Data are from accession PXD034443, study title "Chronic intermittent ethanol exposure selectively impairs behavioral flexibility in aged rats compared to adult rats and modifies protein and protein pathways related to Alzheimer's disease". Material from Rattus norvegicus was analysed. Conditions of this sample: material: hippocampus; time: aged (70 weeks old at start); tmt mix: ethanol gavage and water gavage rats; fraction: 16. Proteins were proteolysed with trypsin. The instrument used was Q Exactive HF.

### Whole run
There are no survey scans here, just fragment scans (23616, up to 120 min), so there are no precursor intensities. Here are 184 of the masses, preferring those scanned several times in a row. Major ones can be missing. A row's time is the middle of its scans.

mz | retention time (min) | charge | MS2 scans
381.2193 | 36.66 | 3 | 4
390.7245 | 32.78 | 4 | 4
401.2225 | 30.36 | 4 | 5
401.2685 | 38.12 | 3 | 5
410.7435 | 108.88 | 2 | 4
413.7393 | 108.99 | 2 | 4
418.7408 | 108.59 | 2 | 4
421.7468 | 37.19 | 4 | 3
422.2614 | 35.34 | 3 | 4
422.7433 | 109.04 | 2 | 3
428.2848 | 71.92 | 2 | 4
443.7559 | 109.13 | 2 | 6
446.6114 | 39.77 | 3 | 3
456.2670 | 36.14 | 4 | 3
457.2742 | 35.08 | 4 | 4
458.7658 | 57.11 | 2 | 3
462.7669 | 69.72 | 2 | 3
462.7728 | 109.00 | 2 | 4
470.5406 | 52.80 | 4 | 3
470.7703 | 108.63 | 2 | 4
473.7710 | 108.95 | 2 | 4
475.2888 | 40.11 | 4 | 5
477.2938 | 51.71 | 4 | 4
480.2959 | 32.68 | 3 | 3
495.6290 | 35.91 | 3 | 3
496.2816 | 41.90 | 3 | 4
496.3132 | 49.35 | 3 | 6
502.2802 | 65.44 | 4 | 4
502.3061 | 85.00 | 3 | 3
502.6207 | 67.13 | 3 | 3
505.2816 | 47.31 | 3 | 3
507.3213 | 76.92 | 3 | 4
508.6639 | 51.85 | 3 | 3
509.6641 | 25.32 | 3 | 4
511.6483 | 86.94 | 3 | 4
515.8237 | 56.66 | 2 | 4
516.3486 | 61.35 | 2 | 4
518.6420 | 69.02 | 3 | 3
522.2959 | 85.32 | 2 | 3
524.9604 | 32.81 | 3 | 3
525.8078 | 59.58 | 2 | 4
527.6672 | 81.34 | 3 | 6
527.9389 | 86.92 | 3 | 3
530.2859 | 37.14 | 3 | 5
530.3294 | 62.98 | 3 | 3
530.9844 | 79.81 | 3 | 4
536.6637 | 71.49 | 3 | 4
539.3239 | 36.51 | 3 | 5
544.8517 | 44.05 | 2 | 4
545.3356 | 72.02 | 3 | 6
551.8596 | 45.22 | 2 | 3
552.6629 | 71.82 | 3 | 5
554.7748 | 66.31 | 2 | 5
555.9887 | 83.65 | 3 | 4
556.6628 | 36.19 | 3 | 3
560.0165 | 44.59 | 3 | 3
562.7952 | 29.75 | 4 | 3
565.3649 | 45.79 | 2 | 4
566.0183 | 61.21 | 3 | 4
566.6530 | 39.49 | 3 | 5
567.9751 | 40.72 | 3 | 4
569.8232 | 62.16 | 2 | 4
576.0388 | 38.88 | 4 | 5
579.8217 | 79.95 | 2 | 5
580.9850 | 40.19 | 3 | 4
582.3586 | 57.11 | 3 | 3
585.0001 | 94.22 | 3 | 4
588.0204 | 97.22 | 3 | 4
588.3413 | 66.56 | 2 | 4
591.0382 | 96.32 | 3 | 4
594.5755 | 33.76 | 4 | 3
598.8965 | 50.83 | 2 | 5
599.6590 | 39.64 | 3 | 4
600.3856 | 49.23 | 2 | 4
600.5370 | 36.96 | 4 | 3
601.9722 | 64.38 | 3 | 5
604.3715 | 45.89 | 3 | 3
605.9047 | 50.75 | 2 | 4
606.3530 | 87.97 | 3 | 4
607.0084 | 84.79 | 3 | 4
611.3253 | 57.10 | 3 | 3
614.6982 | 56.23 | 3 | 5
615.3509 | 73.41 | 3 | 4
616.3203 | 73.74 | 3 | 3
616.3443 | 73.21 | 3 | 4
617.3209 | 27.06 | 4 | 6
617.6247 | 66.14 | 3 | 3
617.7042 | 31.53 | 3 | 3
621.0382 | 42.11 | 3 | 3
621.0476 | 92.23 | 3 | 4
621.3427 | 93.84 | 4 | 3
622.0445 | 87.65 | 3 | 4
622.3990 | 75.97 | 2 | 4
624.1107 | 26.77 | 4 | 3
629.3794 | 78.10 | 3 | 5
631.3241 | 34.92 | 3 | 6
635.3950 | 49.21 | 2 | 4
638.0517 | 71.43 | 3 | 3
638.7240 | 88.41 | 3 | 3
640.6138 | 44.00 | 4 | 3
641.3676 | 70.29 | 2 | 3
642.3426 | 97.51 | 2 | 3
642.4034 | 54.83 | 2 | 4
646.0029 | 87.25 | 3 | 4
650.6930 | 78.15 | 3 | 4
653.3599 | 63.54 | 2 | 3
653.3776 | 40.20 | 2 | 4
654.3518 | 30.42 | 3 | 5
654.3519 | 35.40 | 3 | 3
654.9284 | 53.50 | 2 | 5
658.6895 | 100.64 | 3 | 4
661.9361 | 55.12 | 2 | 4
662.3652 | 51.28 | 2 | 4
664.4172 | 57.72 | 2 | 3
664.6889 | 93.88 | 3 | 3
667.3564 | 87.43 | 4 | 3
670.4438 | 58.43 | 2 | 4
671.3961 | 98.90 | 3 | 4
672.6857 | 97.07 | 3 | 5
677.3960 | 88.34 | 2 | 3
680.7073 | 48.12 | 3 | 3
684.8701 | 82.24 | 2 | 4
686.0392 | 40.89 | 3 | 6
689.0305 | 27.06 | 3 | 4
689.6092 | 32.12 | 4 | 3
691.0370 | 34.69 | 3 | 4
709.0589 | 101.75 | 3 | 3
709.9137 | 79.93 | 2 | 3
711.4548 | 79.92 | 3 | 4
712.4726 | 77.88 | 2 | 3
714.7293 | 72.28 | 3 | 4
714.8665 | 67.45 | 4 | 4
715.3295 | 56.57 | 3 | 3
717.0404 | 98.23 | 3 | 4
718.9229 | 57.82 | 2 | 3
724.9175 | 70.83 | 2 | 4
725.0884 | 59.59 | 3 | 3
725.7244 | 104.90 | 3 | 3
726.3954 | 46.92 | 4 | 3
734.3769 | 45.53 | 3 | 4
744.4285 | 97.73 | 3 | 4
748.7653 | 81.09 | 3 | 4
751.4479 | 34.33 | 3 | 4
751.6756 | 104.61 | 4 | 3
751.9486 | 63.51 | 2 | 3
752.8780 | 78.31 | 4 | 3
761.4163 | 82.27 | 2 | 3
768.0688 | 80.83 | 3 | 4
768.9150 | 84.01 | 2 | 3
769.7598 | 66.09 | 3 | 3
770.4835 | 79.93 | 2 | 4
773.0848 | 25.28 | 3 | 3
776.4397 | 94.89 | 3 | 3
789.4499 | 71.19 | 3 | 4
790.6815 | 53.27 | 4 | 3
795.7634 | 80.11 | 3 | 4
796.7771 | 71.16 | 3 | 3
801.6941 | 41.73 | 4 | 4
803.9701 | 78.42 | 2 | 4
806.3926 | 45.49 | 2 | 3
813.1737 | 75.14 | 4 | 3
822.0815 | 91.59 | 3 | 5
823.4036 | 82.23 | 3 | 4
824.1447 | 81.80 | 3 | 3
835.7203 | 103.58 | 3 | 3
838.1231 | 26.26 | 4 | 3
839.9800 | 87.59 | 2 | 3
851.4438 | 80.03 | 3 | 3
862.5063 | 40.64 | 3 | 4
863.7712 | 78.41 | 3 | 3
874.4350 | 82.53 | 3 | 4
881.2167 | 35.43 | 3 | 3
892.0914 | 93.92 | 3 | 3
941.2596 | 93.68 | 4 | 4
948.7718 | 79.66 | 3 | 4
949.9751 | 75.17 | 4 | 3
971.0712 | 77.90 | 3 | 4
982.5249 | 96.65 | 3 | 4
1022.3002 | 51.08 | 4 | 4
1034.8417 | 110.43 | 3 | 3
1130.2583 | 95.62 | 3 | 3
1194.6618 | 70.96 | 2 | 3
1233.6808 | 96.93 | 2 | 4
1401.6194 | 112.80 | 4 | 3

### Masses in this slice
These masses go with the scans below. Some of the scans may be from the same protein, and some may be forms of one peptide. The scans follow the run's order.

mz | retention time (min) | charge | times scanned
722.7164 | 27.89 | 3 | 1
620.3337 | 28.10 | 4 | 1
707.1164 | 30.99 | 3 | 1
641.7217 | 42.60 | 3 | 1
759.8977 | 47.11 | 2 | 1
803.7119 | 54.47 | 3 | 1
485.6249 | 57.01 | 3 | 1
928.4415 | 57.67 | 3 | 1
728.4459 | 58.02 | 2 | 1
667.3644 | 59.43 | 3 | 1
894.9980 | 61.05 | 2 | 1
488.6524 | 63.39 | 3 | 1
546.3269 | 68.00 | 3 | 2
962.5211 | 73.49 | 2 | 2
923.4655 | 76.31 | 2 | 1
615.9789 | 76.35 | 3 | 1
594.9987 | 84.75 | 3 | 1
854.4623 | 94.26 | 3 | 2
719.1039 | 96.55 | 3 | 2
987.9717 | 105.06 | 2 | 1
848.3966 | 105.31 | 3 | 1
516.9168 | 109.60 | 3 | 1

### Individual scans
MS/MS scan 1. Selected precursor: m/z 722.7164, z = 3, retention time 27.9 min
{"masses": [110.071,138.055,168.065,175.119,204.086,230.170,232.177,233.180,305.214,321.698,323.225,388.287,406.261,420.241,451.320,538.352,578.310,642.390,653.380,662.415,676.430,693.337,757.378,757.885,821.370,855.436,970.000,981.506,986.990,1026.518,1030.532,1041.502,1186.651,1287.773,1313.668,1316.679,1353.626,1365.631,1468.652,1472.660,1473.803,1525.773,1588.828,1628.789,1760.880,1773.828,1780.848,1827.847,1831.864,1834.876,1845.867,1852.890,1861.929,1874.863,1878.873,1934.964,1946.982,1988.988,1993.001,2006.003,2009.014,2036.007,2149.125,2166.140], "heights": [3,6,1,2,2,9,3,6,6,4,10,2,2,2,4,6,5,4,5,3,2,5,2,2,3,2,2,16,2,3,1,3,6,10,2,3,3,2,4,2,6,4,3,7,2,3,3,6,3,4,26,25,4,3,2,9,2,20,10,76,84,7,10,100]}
Matched peaks: 451.320 (y1 +K[TMTpro]), 538.352 (y2 +S), 653.380 (y3 +D), 855.436 (y5 +SN[Deamidated]), 1041.502 (y7 +GE), 1473.803 (y8 +K[TMTpro]), 1588.828 (y9 +D), 1760.880 (y11 +GD), 406.261 (b1 +[TMTpro]-T), 578.310 (b3 +GD), 693.337 (b4 +D), 757.378 (b9^2), 1628.789 (b10 +D), 2166.140 (precursor), 305.214 (whole tag), 757.885 (b9^2+i)
Proposed peptides:
  [TMTpro]-TGDDK[TMTpro]GESN[Deamidated]DSK[TMTpro]: strong
Source protein: Tyrosine-protein phosphatase non-receptor type 11 (Ptpn11, P41499)

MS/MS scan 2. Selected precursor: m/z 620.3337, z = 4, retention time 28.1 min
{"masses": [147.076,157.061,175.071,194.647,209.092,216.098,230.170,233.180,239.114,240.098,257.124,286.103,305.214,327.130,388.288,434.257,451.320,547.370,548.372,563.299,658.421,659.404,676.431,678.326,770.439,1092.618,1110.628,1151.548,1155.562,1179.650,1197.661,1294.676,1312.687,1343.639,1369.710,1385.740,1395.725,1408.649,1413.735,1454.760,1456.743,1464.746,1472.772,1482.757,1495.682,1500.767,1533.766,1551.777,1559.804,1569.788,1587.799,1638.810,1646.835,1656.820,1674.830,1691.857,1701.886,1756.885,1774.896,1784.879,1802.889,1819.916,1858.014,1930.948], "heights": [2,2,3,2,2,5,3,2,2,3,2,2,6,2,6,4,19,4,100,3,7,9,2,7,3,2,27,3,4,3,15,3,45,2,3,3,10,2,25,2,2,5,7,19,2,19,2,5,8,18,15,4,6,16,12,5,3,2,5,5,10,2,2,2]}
Matched peaks: 451.320 (y1 +K[TMTpro]), 548.372 (y2 +P), 676.431 (y3 +Q), 434.257 (b1 +[TMTpro]-E), 563.299 (b2 +E), 678.326 (b3 +D), 1110.628 (b4 +K[TMTpro]), 1197.661 (b5 +S), 1312.687 (b6 +D), 1413.735 (b7 +T), 1500.767 (b8 +S), 1587.799 (b9 +S), 1674.830 (b10 +S), 1802.889 (b11 +Q), 1930.948 (b12 +Q), 658.421 (y3-H2O), 659.404 (y3-NH3), 1092.618 (b4-H2O), 1179.650 (b5-H2O), 1294.676 (b6-H2O), 1395.725 (b7-H2O), 1482.757 (b8-H2O), 1569.788 (b9-H2O), 1656.820 (b10-H2O), 1784.879 (b11-H2O), 1385.740 (a7), 1472.772 (a8), 1559.804 (a9), 1646.835 (a10), 1774.896 (a11), 147.076 (int. SS-CO), 157.061 (int. SS-H2O), 175.071 (int. SS), 216.098 (int. SQ), 257.124 (int. QQ), 305.214 (whole tag)
Proposed peptides:
  [TMTpro]-EEDK[TMTpro]SDTSSSQQPK[TMTpro]: very strong
Source protein: Protein piccolo (Pclo, Q9JKS6)

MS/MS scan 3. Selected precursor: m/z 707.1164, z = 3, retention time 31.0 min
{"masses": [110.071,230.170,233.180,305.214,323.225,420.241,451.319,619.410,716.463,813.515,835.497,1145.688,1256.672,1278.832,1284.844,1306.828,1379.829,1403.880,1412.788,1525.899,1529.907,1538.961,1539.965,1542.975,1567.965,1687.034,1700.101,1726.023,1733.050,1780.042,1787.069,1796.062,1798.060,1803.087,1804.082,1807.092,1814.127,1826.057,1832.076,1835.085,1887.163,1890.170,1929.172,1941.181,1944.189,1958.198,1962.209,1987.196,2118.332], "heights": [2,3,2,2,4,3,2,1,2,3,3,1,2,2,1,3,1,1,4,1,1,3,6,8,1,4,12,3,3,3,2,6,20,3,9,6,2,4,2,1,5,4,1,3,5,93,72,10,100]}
Matched peaks: none
Proposed peptides: none found

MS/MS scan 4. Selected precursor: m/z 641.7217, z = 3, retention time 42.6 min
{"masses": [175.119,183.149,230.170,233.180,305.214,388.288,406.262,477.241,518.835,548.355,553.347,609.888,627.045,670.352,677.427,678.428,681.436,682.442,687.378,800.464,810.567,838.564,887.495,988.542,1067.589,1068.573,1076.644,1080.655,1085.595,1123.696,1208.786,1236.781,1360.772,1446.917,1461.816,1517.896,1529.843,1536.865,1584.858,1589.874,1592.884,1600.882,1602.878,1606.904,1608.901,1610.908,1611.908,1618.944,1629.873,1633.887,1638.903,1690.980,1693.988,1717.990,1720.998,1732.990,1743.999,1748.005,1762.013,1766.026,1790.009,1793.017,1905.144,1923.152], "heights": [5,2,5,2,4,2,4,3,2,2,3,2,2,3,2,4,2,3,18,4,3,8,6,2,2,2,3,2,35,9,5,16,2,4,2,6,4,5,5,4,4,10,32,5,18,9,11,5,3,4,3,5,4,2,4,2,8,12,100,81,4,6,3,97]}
Matched peaks: 175.119 (y1 +R), 477.241 (y4 +SQS), 687.378 (y6 +PI), 800.464 (y7 +L), 887.495 (y8 +S), 988.542 (y9 +T), 1085.595 (y10 +P), 1517.896 (y11 +K[TMTpro]), 406.262 (b1 +[TMTpro]-T), 838.564 (b2 +K[TMTpro]), 518.835 (b4^2 +PT), 1123.696 (b5 +S), 1236.781 (b6 +L), 1446.917 (b8 +PI), 670.352 (y6-NH3), 1067.589 (y10-H2O), 1068.573 (y10-NH3), 553.347 (b5-H2O^2), 609.888 (b6-H2O^2), 810.567 (a2), 1208.786 (a6), 1923.152 (precursor), 305.214 (whole tag)
Proposed peptides:
  [TMTpro]-TK[TMTpro]PTSLPISQSR: very strong
Source protein: Protein piccolo (Pclo, Q9JKS6)

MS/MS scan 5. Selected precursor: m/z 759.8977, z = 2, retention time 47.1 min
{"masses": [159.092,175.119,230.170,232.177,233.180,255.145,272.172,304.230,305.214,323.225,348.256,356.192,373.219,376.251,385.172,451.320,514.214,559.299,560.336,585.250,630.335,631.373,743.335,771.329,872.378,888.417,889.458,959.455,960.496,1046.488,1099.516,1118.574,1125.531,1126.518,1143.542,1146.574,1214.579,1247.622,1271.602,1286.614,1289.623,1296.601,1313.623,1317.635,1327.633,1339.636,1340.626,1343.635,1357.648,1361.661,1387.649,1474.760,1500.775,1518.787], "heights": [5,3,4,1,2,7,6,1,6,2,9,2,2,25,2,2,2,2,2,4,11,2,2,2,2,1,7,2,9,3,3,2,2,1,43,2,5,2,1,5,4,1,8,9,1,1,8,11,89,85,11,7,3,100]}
Matched peaks: 175.119 (y1 +R), 272.172 (y2 +P), 373.219 (y3 +T), 559.299 (y4 +W), 630.335 (y5 +A), 888.417 (y7 +EE), 959.455 (y8 +A), 1046.488 (y9 +S), 1143.542 (y10 +P), 376.251 (b1 +[TMTpro]-A), 560.336 (b3 +PS), 631.373 (b4 +A), 889.458 (b6 +EE), 960.496 (b7 +A), 1146.574 (b8 +W), 1247.622 (b9 +T), 255.145 (y2-NH3), 356.192 (y3-NH3), 1125.531 (y10-H2O), 1126.518 (y10-NH3), 348.256 (a1), 1118.574 (a8), 1518.787 (precursor), 385.172 (int. PSAE), 514.214 (int. PSAEE), 585.250 (int. PSAEEA), 159.092 (imm. W), 305.214 (whole tag)
Proposed peptides:
  [TMTpro]-APSAEEAWTPR: very strong
Source protein: Isoform L of Band 4.1-like protein 1 (Epb41l1, Q9WTP0-2) (or a close relative)

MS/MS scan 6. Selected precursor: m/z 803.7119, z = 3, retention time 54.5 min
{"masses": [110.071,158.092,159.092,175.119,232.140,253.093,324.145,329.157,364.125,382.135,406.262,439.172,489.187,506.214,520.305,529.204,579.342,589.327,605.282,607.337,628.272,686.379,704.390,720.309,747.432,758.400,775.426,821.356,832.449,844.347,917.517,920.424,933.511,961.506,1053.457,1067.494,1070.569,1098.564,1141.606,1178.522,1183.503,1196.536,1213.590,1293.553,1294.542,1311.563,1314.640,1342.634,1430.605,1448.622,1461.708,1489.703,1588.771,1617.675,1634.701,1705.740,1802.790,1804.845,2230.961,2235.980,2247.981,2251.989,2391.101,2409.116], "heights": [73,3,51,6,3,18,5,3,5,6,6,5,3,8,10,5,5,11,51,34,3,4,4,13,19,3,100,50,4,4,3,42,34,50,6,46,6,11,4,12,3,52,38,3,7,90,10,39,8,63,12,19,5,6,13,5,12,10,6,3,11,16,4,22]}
Matched peaks: 175.119 (y1 +R), 232.140 (y2 +G), 506.214 (y4 +C[Carbamidomethyl]N), 605.282 (y5 +V), 720.309 (y6 +D), 821.356 (y7 +T), 920.424 (y8 +V), 1067.494 (y9 +F), 1196.536 (y10 +E), 1311.563 (y11 +D), 1448.622 (y12 +H), 1634.701 (y13 +W), 1705.740 (y14 +A), 1802.790 (y15 +P), 406.262 (b1 +[TMTpro]-T), 520.305 (b2 +N), 607.337 (b3 +S), 704.390 (b4 +P), 775.426 (b5 +A), 961.506 (b6 +W), 1098.564 (b7 +H), 1213.590 (b8 +D), 1342.634 (b9 +E), 1489.703 (b10 +F), 1588.771 (b11 +V), 1804.845 (b13 +TD), 158.092 (y1-NH3), 329.157 (y3-NH3), 489.187 (y4-NH3), 1178.522 (y10-H2O), 1293.553 (y11-H2O), 1294.542 (y11-NH3), 1430.605 (y12-H2O), 1617.675 (y13-NH3), 589.327 (b3-H2O), 686.379 (b4-H2O), 758.400 (b5-NH3), 579.342 (a3), 747.432 (a5), 933.511 (a6), 1070.569 (a7), 1314.640 (a9), 1461.708 (a10), 2409.116 (precursor), 253.093 (int. HD), 324.145 (int. WH), 364.125 (int. HDE-H2O), 382.135 (int. HDE), 439.172 (int. WHD), 529.204 (int. HDEF), 110.071 (imm. H), 159.092 (imm. W)
Proposed peptides:
  [TMTpro]-TNSPAWHDEFVTDVC[Carbamidomethyl]NGR: very strong
Source protein: Protein kinase C epsilon type (Prkce, P09216)

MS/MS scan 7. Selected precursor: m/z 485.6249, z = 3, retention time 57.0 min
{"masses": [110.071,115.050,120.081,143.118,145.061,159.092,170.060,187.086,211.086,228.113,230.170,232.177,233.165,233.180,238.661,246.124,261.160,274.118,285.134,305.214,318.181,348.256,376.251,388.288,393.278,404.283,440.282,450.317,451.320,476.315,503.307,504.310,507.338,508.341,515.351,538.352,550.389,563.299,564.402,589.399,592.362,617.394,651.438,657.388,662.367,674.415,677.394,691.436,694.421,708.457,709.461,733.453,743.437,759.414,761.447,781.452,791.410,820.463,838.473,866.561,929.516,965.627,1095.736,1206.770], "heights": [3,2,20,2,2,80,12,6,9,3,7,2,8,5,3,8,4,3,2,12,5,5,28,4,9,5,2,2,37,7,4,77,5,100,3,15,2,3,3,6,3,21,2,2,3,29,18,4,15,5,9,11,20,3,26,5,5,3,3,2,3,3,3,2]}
Matched peaks: 451.320 (y1 +K[TMTpro]), 508.341 (y2 +G), 694.421 (y3 +W), 781.452 (y4 +S), 838.473 (y5 +G), 376.251 (b1 +[TMTpro]-A), 504.310 (b2 +Q), 617.394 (b3 +L), 674.415 (b4 +G), 761.447 (b5 +S), 677.394 (y3-NH3), 820.463 (y5-H2O), 657.388 (b4-NH3), 743.437 (b5-H2O), 929.516 (b6-H2O), 348.256 (a1), 476.315 (a2), 589.399 (a3), 733.453 (a5), 145.061 (int. GS), 246.124 (int. SW-CO), 274.118 (int. SW), 159.092 (imm. W), 305.214 (whole tag)
Proposed peptides:
  [TMTpro]-AQLGSWGK[TMTpro]: very strong
Source protein: Eukaryotic translation initiation factor 4 gamma, 3 (Eif4g3, A0A8I6A378)

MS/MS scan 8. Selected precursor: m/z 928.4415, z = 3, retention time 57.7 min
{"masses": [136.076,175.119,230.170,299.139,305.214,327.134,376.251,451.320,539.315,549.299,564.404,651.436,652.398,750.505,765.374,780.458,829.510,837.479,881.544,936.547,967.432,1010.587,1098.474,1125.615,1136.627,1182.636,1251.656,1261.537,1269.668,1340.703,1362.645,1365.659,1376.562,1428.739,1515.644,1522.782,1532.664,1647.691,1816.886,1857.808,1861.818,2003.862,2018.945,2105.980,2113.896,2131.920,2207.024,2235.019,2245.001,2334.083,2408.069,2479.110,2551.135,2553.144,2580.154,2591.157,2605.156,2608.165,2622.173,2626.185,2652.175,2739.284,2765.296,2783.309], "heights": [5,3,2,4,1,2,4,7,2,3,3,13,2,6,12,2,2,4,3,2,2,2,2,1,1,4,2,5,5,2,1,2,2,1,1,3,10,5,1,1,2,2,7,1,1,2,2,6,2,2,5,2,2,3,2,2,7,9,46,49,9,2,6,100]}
Matched peaks: 175.119 (y1 +R), 549.299 (y5), 765.374 (y7 +SE), 967.432 (y9 +SD), 1098.474 (y10 +M), 1261.537 (y11 +Y), 1376.562 (y12 +D), 1532.664 (y13 +R), 1647.691 (y14 +D), 2003.862 (y18), 2131.920 (y19 +Q), 2245.001 (y20 +L), 2408.069 (y21 +Y), 376.251 (b1 +[TMTpro]-A), 539.315 (b2 +Y), 652.398 (b3 +L), 780.458 (b4 +Q), 837.479 (b5 +G), 936.547 (b6 +V), 1136.627 (b8 +AE), 1251.656 (b9 +D), 1522.782 (b11 +RD), 1816.886 (b13 +YM), 2018.945 (b15 +SD), 2105.980 (b16 +S), 2235.019 (b17 +E), 2334.083 (b18 +V), 1515.644 (y13-NH3), 2113.896 (y19-H2O), 2207.024 (a17), 2783.309 (precursor), 136.076 (imm. Y), 305.214 (whole tag)
Proposed peptides:
  [TMTpro]-AYLQGVAEDRDYMSDSEVSSTR: very strong
Source protein: Protein piccolo (Pclo, Q9JKS6)

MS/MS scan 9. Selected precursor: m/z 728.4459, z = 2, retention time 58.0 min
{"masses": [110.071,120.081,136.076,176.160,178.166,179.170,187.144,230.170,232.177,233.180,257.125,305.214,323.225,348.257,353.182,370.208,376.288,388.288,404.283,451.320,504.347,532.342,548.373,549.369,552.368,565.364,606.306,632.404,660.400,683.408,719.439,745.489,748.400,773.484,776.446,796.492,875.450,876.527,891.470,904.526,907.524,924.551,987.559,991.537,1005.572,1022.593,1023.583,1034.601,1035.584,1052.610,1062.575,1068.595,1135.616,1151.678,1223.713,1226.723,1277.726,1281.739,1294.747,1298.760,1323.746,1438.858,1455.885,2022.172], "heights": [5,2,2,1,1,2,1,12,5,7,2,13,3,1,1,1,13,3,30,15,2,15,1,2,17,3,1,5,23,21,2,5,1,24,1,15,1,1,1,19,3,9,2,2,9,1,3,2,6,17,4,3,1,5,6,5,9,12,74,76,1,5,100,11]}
Matched peaks: 451.320 (y1 +K[TMTpro]), 552.368 (y2 +T), 683.408 (y3 +M), 796.492 (y4 +L), 924.551 (y5 +Q), 1052.610 (y6 +Q), 404.283 (b1 +[TMTpro]-V), 532.342 (b2 +Q), 660.400 (b3 +Q), 773.484 (b4 +L), 904.526 (b5 +M), 1005.572 (b6 +T), 907.524 (y5-NH3), 1034.601 (y6-H2O), 1035.584 (y6-NH3), 987.559 (b6-H2O), 376.288 (a1), 504.347 (a2), 632.404 (a3), 745.489 (a4), 876.527 (a5), 719.439 (precursor-H2O^2), 1455.885 (precursor), 370.208 (int. QQL), 305.214 (whole tag)
Proposed peptides:
  [TMTpro]-VQQLMTK[TMTpro]: very strong
Source protein: Eukaryotic translation initiation factor 4 gamma, 3 (Eif4g3, A0A8I6A378)

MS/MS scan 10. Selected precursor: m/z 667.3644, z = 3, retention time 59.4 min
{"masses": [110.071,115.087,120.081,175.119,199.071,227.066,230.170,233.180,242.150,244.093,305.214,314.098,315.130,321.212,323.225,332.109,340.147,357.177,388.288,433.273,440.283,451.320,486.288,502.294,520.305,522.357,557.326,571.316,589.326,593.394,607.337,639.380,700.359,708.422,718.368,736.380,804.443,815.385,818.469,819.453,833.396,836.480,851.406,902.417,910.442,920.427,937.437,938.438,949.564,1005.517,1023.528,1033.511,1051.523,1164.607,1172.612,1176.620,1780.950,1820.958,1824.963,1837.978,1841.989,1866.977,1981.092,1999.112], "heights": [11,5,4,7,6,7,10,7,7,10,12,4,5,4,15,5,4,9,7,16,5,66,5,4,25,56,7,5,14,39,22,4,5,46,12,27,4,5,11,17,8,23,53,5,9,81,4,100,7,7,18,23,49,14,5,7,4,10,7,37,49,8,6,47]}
Matched peaks: 451.320 (y1 +K[TMTpro]), 522.357 (y2 +A), 593.394 (y3 +A), 708.422 (y4 +D), 836.480 (y5 +Q), 949.564 (y6 +L), 433.273 (b2 +[TMTpro]-GA), 520.305 (b3 +S), 607.337 (b4 +S), 736.380 (b5 +E), 851.406 (b6 +D), 938.438 (b7 +S), 1051.523 (b8 +L), 1164.607 (b9 +L), 818.469 (y5-H2O), 819.453 (y5-NH3), 502.294 (b3-H2O), 589.326 (b4-H2O), 718.368 (b5-H2O), 833.396 (b6-H2O), 920.427 (b7-H2O), 1033.511 (b8-H2O), 910.442 (a7), 1023.528 (a8), 242.150 (int. LQ), 244.093 (int. QD), 314.098 (int. SED-H2O), 315.130 (int. QDA), 332.109 (int. SED), 357.177 (int. LQD), 305.214 (whole tag)
Proposed peptides:
  [TMTpro]-GASSEDSLLQDAAK[TMTpro]: very strong
Source protein: Ubiquitin carboxyl-terminal hydrolase isozyme L1 (Uchl1, Q00981)

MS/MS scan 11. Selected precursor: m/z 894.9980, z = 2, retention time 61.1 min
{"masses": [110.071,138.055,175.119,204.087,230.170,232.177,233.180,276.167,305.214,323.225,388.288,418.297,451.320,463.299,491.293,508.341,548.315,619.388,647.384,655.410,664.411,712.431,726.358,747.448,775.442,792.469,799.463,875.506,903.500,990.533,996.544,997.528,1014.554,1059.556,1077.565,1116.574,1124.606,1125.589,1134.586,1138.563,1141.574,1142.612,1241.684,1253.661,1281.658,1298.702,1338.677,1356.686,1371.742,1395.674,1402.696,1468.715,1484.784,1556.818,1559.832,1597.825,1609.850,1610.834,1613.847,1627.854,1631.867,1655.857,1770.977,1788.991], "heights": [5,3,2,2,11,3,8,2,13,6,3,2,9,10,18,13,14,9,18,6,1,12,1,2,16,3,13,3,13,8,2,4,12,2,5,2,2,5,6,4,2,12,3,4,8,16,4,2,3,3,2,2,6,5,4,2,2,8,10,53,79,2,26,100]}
Matched peaks: 451.320 (y1 +K[TMTpro]), 508.341 (y2 +G), 655.410 (y3 +F), 712.431 (y4 +G), 799.463 (y5 +S), 1014.554 (y7 +QS), 1142.612 (y8 +Q), 1241.684 (y9 +V), 1298.702 (y10 +G), 491.293 (b1 +[TMTpro]-W), 548.315 (b2 +G), 647.384 (b3 +V), 775.442 (b4 +Q), 903.500 (b5 +Q), 990.533 (b6 +S), 1077.565 (b7 +S), 1134.586 (b8 +G), 1281.658 (b9 +F), 1338.677 (b10 +G), 996.544 (y7-H2O), 997.528 (y7-NH3), 1124.606 (y8-H2O), 1125.589 (y8-NH3), 1059.556 (b7-H2O), 1116.574 (b8-H2O), 463.299 (a1), 619.388 (a3), 747.448 (a4), 875.506 (a5), 1253.661 (a9), 1788.991 (precursor), 305.214 (whole tag)
Proposed peptides:
  [TMTpro]-WGVQQSSGFGK[TMTpro]: very strong
Source protein: UAP56-interacting factor (Fyttd1, Q7TQ84)

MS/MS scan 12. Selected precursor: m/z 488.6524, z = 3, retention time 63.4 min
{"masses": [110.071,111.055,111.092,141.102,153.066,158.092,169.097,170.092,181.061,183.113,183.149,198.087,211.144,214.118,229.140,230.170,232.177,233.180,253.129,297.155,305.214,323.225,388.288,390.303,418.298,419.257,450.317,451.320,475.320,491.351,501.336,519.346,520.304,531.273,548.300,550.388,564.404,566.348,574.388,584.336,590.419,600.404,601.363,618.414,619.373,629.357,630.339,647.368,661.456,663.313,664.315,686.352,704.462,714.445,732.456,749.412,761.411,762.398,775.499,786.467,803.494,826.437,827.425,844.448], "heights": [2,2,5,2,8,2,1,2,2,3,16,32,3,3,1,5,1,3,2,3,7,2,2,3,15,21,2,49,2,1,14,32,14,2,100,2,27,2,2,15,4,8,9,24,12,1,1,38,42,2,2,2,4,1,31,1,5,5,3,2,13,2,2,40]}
Matched peaks: 451.320 (y1 +K[TMTpro]), 564.404 (y2 +I), 661.456 (y3 +P), 418.298 (b1 +[TMTpro]-L), 519.346 (b2 +T), 618.414 (b3 +V), 732.456 (b4 +N), 803.494 (b5 +A), 501.336 (b2-H2O), 600.404 (b3-H2O), 714.445 (b4-H2O), 786.467 (b5-NH3), 390.303 (a1), 491.351 (a2), 590.419 (a3), 704.462 (a4), 775.499 (a5), 141.102 (int. AP-CO), 169.097 (int. AP), 183.149 (int. PI-CO), 211.144 (int. PI), 214.118 (int. VN), 305.214 (whole tag)
Proposed peptides:
  [TMTpro]-LTVNAPIK[TMTpro]: very strong
Source protein: A-kinase anchor protein SPHKAP (Sphkap, P0C6C0)

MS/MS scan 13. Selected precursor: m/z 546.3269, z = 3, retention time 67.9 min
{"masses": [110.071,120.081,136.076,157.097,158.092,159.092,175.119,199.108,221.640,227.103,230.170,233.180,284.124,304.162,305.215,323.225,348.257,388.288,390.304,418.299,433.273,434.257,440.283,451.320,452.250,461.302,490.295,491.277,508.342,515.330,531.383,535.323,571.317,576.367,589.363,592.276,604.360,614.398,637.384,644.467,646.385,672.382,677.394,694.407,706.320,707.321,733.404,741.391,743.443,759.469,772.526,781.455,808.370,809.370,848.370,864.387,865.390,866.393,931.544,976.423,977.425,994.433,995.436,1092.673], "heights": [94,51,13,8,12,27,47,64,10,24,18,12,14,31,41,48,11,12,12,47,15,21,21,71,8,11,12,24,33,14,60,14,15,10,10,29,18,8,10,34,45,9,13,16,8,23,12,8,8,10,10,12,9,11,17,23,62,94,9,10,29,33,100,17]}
Matched peaks: 451.320 (y1 +K[TMTpro]), 508.342 (y2 +G), 781.455 (y4 +SW), 490.295 (b3 +[TMTpro]-GGA), 589.363 (b4 +V), 646.385 (b5 +G), 759.469 (b6 +I), 677.394 (y3-NH3), 159.092 (imm. W), 305.215 (whole tag)
Proposed peptides:
  [TMTpro]-GGAVGIPSWGK[TMTpro]: very strong
Source protein: Terpene cyclase/mutase family member (Lss, A6JKC8)

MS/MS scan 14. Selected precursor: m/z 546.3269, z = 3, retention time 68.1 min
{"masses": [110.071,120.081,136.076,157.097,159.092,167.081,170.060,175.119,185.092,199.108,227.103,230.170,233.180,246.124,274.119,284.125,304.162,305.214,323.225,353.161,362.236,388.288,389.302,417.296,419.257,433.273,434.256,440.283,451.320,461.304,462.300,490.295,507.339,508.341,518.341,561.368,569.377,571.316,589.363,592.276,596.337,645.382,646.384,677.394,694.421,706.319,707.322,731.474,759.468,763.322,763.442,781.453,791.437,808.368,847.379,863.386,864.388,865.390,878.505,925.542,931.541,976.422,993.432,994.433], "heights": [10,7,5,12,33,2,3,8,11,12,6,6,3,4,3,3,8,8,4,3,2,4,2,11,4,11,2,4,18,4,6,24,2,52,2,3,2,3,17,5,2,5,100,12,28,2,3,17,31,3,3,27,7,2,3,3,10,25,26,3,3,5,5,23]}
Same precursor as scan 13 and at about the same time. The peaks in common include scan 13's b3, b4, b5, b6, y1, y2 and y4.
Matched peaks: 451.320 (y1 +K[TMTpro]), 508.341 (y2 +G), 694.421 (y3 +W), 781.453 (y4 +S), 878.505 (y5 +P), 362.236 (b1 +[TMTpro]-G), 419.257 (b2 +G), 490.295 (b3 +A), 589.363 (b4 +V), 646.384 (b5 +G), 759.468 (b6 +I), 677.394 (y3-NH3), 763.442 (y4-H2O), 925.542 (b8-H2O), 462.300 (a3), 561.368 (a4), 731.474 (a6), 157.097 (int. VG), 167.081 (int. PS-H2O), 185.092 (int. PS), 246.124 (int. SW-CO), 274.119 (int. SW), 159.092 (imm. W), 305.214 (whole tag)
Proposed peptides:
  [TMTpro]-GGAVGIPSWGK[TMTpro]: very strong
Source protein: Terpene cyclase/mutase family member (Lss, A6JKC8)

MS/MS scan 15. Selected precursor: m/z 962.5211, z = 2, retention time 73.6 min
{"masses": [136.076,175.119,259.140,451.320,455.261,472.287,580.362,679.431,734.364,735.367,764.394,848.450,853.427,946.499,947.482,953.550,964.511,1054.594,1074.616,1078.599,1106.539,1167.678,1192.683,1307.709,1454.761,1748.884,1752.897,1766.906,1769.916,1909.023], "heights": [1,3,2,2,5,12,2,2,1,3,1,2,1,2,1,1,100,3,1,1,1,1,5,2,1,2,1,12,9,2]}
Matched peaks: 175.119 (y1 +R), 472.287 (y4 +PVT), 764.394 (y6 +YE), 964.511 (y8 +LS), 734.364 (b4), 259.140 (y2-NH3), 455.261 (y4-NH3), 946.499 (y8-H2O), 947.482 (y8-NH3), 136.076 (imm. Y)
Proposed peptides:
  [TMTpro]-GQEDLILSYEPVTR: strong
Source protein: Disks large homolog 2 (Dlg2, Q63622)

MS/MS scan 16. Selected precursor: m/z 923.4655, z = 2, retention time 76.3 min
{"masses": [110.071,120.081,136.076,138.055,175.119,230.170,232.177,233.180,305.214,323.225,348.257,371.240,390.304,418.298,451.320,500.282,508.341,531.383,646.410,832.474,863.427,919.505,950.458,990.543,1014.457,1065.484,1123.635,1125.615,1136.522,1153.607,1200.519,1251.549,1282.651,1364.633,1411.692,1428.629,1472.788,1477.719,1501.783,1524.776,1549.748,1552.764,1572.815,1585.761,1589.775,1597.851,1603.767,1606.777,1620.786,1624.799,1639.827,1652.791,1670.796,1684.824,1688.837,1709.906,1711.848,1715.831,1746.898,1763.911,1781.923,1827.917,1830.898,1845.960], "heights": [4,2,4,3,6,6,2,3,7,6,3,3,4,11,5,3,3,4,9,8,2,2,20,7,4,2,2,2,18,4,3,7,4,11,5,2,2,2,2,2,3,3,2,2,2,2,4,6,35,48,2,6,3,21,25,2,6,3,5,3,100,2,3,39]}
Matched peaks: 175.119 (y1 +R), 1014.457 (y8), 1200.519 (y10 +AD), 1428.629 (y12 +LD), 418.298 (b1 +[TMTpro]-L), 531.383 (b2 +L), 646.410 (b3 +D), 832.474 (b5 +AD), 919.505 (b6 +S), 990.543 (b7 +A), 1153.607 (b8 +Y), 1282.651 (b9 +E), 1411.692 (b10 +E), 1524.776 (b11 +L), 371.240 (y3-CH4SO), 500.282 (y4-CH4SO), 863.427 (y7-CH4SO), 950.458 (y8-CH4SO), 1065.484 (y9-CH4SO), 1136.522 (y10-CH4SO), 1251.549 (y11-CH4SO), 1364.633 (y12-CH4SO), 390.304 (a1), 1125.615 (a8), 136.076 (imm. Y), 305.214 (whole tag)
Proposed peptides:
  [TMTpro]-LLDADSAYEELM[Oxidation]R: strong
Source protein: Protein piccolo (Pclo, Q9JKS6)

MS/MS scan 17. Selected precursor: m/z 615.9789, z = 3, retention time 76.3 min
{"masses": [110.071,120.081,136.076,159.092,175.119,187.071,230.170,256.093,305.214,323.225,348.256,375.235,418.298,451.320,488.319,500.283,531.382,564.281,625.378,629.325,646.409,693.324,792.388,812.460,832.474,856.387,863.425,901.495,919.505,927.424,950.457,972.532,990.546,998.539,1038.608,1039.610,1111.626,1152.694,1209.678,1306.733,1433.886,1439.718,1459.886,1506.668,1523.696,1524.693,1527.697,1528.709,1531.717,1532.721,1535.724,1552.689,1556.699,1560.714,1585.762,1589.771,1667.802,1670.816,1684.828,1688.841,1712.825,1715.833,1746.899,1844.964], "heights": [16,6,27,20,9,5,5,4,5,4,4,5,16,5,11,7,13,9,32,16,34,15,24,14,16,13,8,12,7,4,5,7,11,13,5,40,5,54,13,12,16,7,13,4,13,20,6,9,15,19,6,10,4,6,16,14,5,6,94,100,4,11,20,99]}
Same neutral mass as scan 16, at another charge and at about the same time. Shared peaks include scan 16's b1, b2, b3, b5, b6, b7 and y1.
Matched peaks: 175.119 (y1 +R), 564.281 (y4 +ELM[Oxidation]), 693.324 (y5 +E), 856.387 (y6 +Y), 927.424 (y7 +A), 418.298 (b1 +[TMTpro]-L), 531.382 (b2 +L), 646.409 (b3 +D), 832.474 (b5 +AD), 919.505 (b6 +S), 990.546 (b7 +A), 500.283 (y4-CH4SO), 629.325 (y5-CH4SO), 792.388 (y6-CH4SO), 863.425 (y7-CH4SO), 950.457 (y8-CH4SO), 901.495 (b6-H2O), 972.532 (b7-H2O), 136.076 (imm. Y), 305.214 (whole tag)
Proposed peptides:
  [TMTpro]-LLDADSAYEELM[Oxidation]R: very strong
Source protein: Protein piccolo (Pclo, Q9JKS6)

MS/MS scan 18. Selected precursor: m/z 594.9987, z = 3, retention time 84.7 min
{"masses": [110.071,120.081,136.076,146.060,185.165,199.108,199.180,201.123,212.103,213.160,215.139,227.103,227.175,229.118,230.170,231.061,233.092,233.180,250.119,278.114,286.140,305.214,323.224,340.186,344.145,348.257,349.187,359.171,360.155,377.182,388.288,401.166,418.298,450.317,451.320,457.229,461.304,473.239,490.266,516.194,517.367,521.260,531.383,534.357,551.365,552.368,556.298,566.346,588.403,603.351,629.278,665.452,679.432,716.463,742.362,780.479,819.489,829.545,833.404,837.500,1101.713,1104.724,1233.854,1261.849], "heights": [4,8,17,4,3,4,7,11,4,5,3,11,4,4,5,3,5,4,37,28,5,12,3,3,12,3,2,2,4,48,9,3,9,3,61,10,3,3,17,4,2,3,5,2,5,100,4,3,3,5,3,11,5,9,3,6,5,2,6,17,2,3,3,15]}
Matched peaks: 451.320 (y1 +K[TMTpro]), 552.368 (y2 +T), 665.452 (y3 +I), 780.479 (y4 +D), 837.500 (y5 +G), 278.114 (b2 +NY), 377.182 (b3 +V), 490.266 (b4 +L), 603.351 (b5 +I), 833.404 (b7 +DD), 534.357 (y2-H2O), 819.489 (y5-H2O), 359.171 (b3-H2O), 360.155 (b3-NH3), 473.239 (b4-NH3), 250.119 (a2), 349.187 (a3), 185.165 (int. VL-CO), 199.180 (int. LI-CO), 201.123 (int. ID-CO), 213.160 (int. VL), 215.139 (int. IT), 227.175 (int. LI), 229.118 (int. ID), 231.061 (int. DD), 286.140 (int. DIG), 344.145 (int. IDD), 401.166 (int. DDIG), 457.229 (int. LIDD), 136.076 (imm. Y), 305.214 (whole tag)
Proposed peptides:
  NYVLIDDIGDITK[TMTpro]: very strong
Source protein: Protein piccolo (Pclo, Q9JKS6)

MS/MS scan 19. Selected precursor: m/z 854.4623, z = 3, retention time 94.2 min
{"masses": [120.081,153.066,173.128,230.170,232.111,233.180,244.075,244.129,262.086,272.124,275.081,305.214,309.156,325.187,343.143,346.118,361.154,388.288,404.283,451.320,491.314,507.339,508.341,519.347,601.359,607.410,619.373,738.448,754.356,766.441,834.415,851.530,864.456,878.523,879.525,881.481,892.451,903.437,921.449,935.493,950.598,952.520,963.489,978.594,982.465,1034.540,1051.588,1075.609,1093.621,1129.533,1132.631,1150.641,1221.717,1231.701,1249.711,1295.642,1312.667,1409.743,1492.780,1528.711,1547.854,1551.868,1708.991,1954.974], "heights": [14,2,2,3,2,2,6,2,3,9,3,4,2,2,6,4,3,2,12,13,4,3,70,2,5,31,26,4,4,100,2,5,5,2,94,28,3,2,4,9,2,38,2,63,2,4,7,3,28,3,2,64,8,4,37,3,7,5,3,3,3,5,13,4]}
Matched peaks: 451.320 (y1 +K[TMTpro]), 508.341 (y2 +G), 607.410 (y3 +V), 881.481 (y5 +NC[Carbamidomethyl]), 952.520 (y6 +A), 1051.588 (y7 +V), 1312.667 (y9 +C[Carbamidomethyl]T), 404.283 (b1 +[TMTpro]-V), 491.314 (b2 +S), 619.373 (b3 +Q), 766.441 (b4 +F), 879.525 (b5 +L), 978.594 (b6 +V), 1093.621 (b7 +D), 1150.641 (b8 +G), 1249.711 (b9 +V), 1409.743 (b10 +C[Carbamidomethyl]), 1954.974 (b15), 864.456 (y5-NH3), 935.493 (y6-NH3), 1295.642 (y9-NH3), 963.489 (y15-NH3^2), 601.359 (b3-H2O), 1075.609 (b7-H2O), 1132.631 (b8-H2O), 1231.701 (b9-H2O), 1492.780 (b11-H2O), 738.448 (a4), 851.530 (a5), 950.598 (a6), 1221.717 (a9), 244.075 (int. C[Carbamidomethyl]T-H2O), 262.086 (int. C[Carbamidomethyl]T), 272.124 (int. VDG), 275.081 (int. NC[Carbamidomethyl]), 343.143 (int. VC[Carbamidomethyl]T-H2O), 346.118 (int. ANC[Carbamidomethyl]), 361.154 (int. VC[Carbamidomethyl]T), 120.081 (imm. F), 305.214 (whole tag)
Proposed peptides:
  [TMTpro]-VSQFLVDGVC[Carbamidomethyl]TVANC[Carbamidomethyl]VGK[TMTpro]: very strong
Source protein: Spartin (Spart, E9PT90)

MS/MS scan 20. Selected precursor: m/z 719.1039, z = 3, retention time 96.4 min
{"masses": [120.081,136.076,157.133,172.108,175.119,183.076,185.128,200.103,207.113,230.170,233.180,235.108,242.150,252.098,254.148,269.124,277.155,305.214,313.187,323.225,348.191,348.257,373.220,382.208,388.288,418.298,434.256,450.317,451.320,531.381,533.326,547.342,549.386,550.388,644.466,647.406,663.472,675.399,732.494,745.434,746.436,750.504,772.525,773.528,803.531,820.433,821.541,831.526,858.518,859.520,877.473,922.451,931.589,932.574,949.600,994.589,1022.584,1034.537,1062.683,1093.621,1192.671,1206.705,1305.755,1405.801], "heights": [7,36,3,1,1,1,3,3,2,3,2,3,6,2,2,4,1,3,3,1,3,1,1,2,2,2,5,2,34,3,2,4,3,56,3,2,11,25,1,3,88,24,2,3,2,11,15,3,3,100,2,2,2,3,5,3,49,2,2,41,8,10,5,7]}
Matched peaks: 451.320 (y1 +K[TMTpro]), 550.388 (y2 +V), 663.472 (y3 +I), 750.504 (y4 +S), 821.541 (y5 +A), 949.600 (y6 +Q), 1062.683 (y7 +L), 434.256 (b1 +[TMTpro]-E), 547.342 (b2 +L), 675.399 (b3 +Q), 746.436 (b4 +A), 859.520 (b5 +L), 1022.584 (b6 +Y), 1093.621 (b7 +A), 1206.705 (b8 +L), 1405.801 (b10 +QA), 732.494 (y4-H2O), 803.531 (y5-H2O), 931.589 (y6-H2O), 932.574 (y6-NH3), 647.406 (a3), 831.526 (a5), 994.589 (a6), 157.133 (int. AL-CO), 172.108 (int. QA-CO), 185.128 (int. AL), 200.103 (int. QA), 207.113 (int. YA-CO), 235.108 (int. YA), 242.150 (int. LQ), 277.155 (int. LY), 313.187 (int. LQA), 348.191 (int. ALY), 136.076 (imm. Y), 305.214 (whole tag)
Proposed peptides:
  [TMTpro]-ELQALYALQASIVK[TMTpro]: very strong
Source protein: Eukaryotic translation initiation factor 4 gamma, 3 (Eif4g3, A0A8I6A378)

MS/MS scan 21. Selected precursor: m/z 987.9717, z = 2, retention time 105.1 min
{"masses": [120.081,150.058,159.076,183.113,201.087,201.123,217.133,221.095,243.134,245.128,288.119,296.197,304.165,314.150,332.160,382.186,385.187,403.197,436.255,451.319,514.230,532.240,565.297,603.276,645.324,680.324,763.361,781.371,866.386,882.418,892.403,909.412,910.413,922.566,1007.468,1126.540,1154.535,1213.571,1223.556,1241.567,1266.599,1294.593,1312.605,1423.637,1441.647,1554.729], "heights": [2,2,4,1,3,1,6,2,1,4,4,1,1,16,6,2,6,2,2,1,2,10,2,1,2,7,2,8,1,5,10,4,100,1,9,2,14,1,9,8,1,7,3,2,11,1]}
Matched peaks: 150.058 (y1 +M), 221.095 (y2 +A), 436.255 (b1 +[TMTpro]-M), 565.297 (b2 +E), 680.324 (b3 +D), 781.371 (b4 +T), 910.413 (b5 +E), 1007.468 (b6 +P), 1154.535 (b7 +F), 1241.567 (b8 +S), 1312.605 (b9 +A), 1441.647 (b10 +E), 1554.729 (b11 +L), 403.197 (y4-H2O), 645.324 (y6-H2O), 763.361 (b4-H2O), 892.403 (b5-H2O), 1223.556 (b8-H2O), 1294.593 (b9-H2O), 1423.637 (b10-H2O), 882.418 (a5), 1126.540 (a7), 1213.571 (a8), 159.076 (int. SA), 183.113 (int. LS-H2O), 201.087 (int. AE), 201.123 (int. LS), 217.133 (int. PF-CO), 243.134 (int. EL), 245.128 (int. PF), 288.119 (int. SAE), 314.150 (int. PFS-H2O), 332.160 (int. PFS), 532.240 (int. PFSAE), 120.081 (imm. F)
Proposed peptides:
  [TMTpro]-MEDTEPFSAELLSAM: very strong
Source protein: Guanine nucleotide-binding protein G(o) subunit alpha (Gnao1, P59215)

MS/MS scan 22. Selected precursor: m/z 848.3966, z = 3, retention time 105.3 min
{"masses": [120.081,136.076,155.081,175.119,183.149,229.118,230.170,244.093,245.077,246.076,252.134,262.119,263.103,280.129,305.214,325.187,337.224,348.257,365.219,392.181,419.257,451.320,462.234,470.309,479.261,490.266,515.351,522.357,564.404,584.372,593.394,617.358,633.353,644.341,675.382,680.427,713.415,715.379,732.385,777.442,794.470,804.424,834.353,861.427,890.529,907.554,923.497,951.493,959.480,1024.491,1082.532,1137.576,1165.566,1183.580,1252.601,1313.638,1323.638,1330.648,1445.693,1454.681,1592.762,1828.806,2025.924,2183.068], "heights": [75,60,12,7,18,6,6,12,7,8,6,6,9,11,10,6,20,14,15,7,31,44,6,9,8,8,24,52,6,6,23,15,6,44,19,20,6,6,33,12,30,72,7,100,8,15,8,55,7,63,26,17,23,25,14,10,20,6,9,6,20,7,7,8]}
Matched peaks: 280.129 (y2 +NF), 490.266 (y4 +PI), 644.341 (y6 +PG), 715.379 (y7 +A), 419.257 (b1 +[TMTpro]-N), 617.358 (b3 +PT), 732.385 (b4 +D), 861.427 (b5 +E), 1024.491 (b6 +Y), 1137.576 (b7 +L), 1252.601 (b8 +D), 1323.638 (b9 +A), 1454.681 (b10 +M), 1828.806 (b13 +MNE), 262.119 (y2-H2O), 263.103 (y2-NH3), 155.081 (int. PG), 229.118 (int. LD), 244.093 (int. NE), 245.077 (int. DE), 252.134 (int. PGP), 325.187 (int. PIN), 365.219 (int. PGPI), 392.181 (int. YLD), 479.261 (int. PGPIN), 120.081 (imm. F), 136.076 (imm. Y), 305.214 (whole tag)
Proposed peptides:
  [TMTpro]-NPTDEYLDAMMNEAPGPINF: very strong
Source protein: Myosin regulatory light chain RLC-A (Rlc-a, P13832)

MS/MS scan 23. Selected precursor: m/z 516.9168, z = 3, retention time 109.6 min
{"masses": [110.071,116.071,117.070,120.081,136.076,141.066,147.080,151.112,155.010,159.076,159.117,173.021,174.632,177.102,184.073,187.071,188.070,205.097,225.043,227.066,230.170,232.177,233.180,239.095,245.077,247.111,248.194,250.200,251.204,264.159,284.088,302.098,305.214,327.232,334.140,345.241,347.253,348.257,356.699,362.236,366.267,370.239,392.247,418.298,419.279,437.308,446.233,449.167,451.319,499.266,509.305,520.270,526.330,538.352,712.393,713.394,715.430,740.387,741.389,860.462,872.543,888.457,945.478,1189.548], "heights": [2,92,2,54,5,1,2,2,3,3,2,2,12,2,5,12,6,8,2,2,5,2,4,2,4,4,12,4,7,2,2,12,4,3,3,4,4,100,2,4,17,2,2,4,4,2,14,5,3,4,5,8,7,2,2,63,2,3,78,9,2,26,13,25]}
Matched peaks: 116.071 (y1 +P), 247.111 (y2 +M), 362.236 (b1 +[TMTpro]-G), 509.305 (b2 +F), 741.389 (b4 +S[Dehydrated]Y), 888.457 (b5 +F), 945.478 (b6 +G), 1189.548 (b8 +ED), 713.394 (a4), 860.462 (a5), 159.076 (int. GE-CO), 177.102 (int. FG-CO), 187.071 (int. GE), 205.097 (int. FG), 227.066 (int. ED-H2O), 245.077 (int. ED), 284.088 (int. GED-H2O), 302.098 (int. GED), 334.140 (int. FGE), 449.167 (int. FGED), 120.081 (imm. F), 136.076 (imm. Y), 305.214 (whole tag)
Proposed peptides:
  [TMTpro]-GFS[Dehydrated]YFGEDLMP: strong
Source protein: Protein kinase C epsilon type (Prkce, P09216)

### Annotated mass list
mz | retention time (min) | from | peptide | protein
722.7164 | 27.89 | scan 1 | [TMTpro]-TGDDK[TMTpro]GESN[Deamidated]DSK[TMTpro] | Ptpn11
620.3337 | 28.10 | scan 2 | [TMTpro]-EEDK[TMTpro]SDTSSSQQPK[TMTpro] | Pclo
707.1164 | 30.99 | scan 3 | no label | -
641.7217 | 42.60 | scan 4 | [TMTpro]-TK[TMTpro]PTSLPISQSR | Pclo
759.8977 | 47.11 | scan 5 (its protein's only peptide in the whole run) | [TMTpro]-APSAEEAWTPR | Epb41l1 (or a close relative) (rests on one peptide)
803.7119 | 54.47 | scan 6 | [TMTpro]-TNSPAWHDEFVTDVC[Carbamidomethyl]NGR | Prkce
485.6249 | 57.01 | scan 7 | [TMTpro]-AQLGSWGK[TMTpro] | Eif4g3
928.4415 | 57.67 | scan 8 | [TMTpro]-AYLQGVAEDRDYMSDSEVSSTR | Pclo
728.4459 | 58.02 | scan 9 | [TMTpro]-VQQLMTK[TMTpro] | Eif4g3
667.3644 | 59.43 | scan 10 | [TMTpro]-GASSEDSLLQDAAK[TMTpro] | Uchl1
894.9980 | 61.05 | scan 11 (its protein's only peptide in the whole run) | [TMTpro]-WGVQQSSGFGK[TMTpro] | Fyttd1 (rests on one peptide)
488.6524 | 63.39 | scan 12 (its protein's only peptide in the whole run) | [TMTpro]-LTVNAPIK[TMTpro] | Sphkap (rests on one peptide)
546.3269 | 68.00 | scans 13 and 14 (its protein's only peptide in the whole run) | [TMTpro]-GGAVGIPSWGK[TMTpro] | Lss (rests on one peptide)
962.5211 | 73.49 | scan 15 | [TMTpro]-GQEDLILSYEPVTR | Dlg2
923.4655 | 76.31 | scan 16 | [TMTpro]-LLDADSAYEELM[Oxidation]R | Pclo
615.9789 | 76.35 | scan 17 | [TMTpro]-LLDADSAYEELM[Oxidation]R | Pclo
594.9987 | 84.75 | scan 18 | NYVLIDDIGDITK[TMTpro] | Pclo
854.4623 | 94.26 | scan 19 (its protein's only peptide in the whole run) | [TMTpro]-VSQFLVDGVC[Carbamidomethyl]TVANC[Carbamidomethyl]VGK[TMTpro] | Spart (rests on one peptide)
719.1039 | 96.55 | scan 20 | [TMTpro]-ELQALYALQASIVK[TMTpro] | Eif4g3
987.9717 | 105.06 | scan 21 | [TMTpro]-MEDTEPFSAELLSAM | Gnao1
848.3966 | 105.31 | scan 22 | [TMTpro]-NPTDEYLDAMMNEAPGPINF | Rlc-a
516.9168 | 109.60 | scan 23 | [TMTpro]-GFS[Dehydrated]YFGEDLMP | Prkce

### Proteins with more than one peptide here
- Scans 2, 4, 8, 16, 17 and 18: 5 peptides of Protein piccolo (Pclo, Q9JKS6). These scans cover residues 1290-1303, 2005-2017, 3768-3789, 3991-4003 and 4283-4294 of its 5085 residues.
- Scans 6 and 23: 2 peptides of Protein kinase C epsilon type (Prkce, P09216). These scans cover residues 60-77 and 727-737 of its 737 residues.
- Scans 7, 9 and 20: 3 peptides of Eukaryotic translation initiation factor 4 gamma, 3 (Eif4g3, A0A8I6A378). These scans cover residues 1199-1205, 1255-1262 and 1691-1704 of its 1769 residues.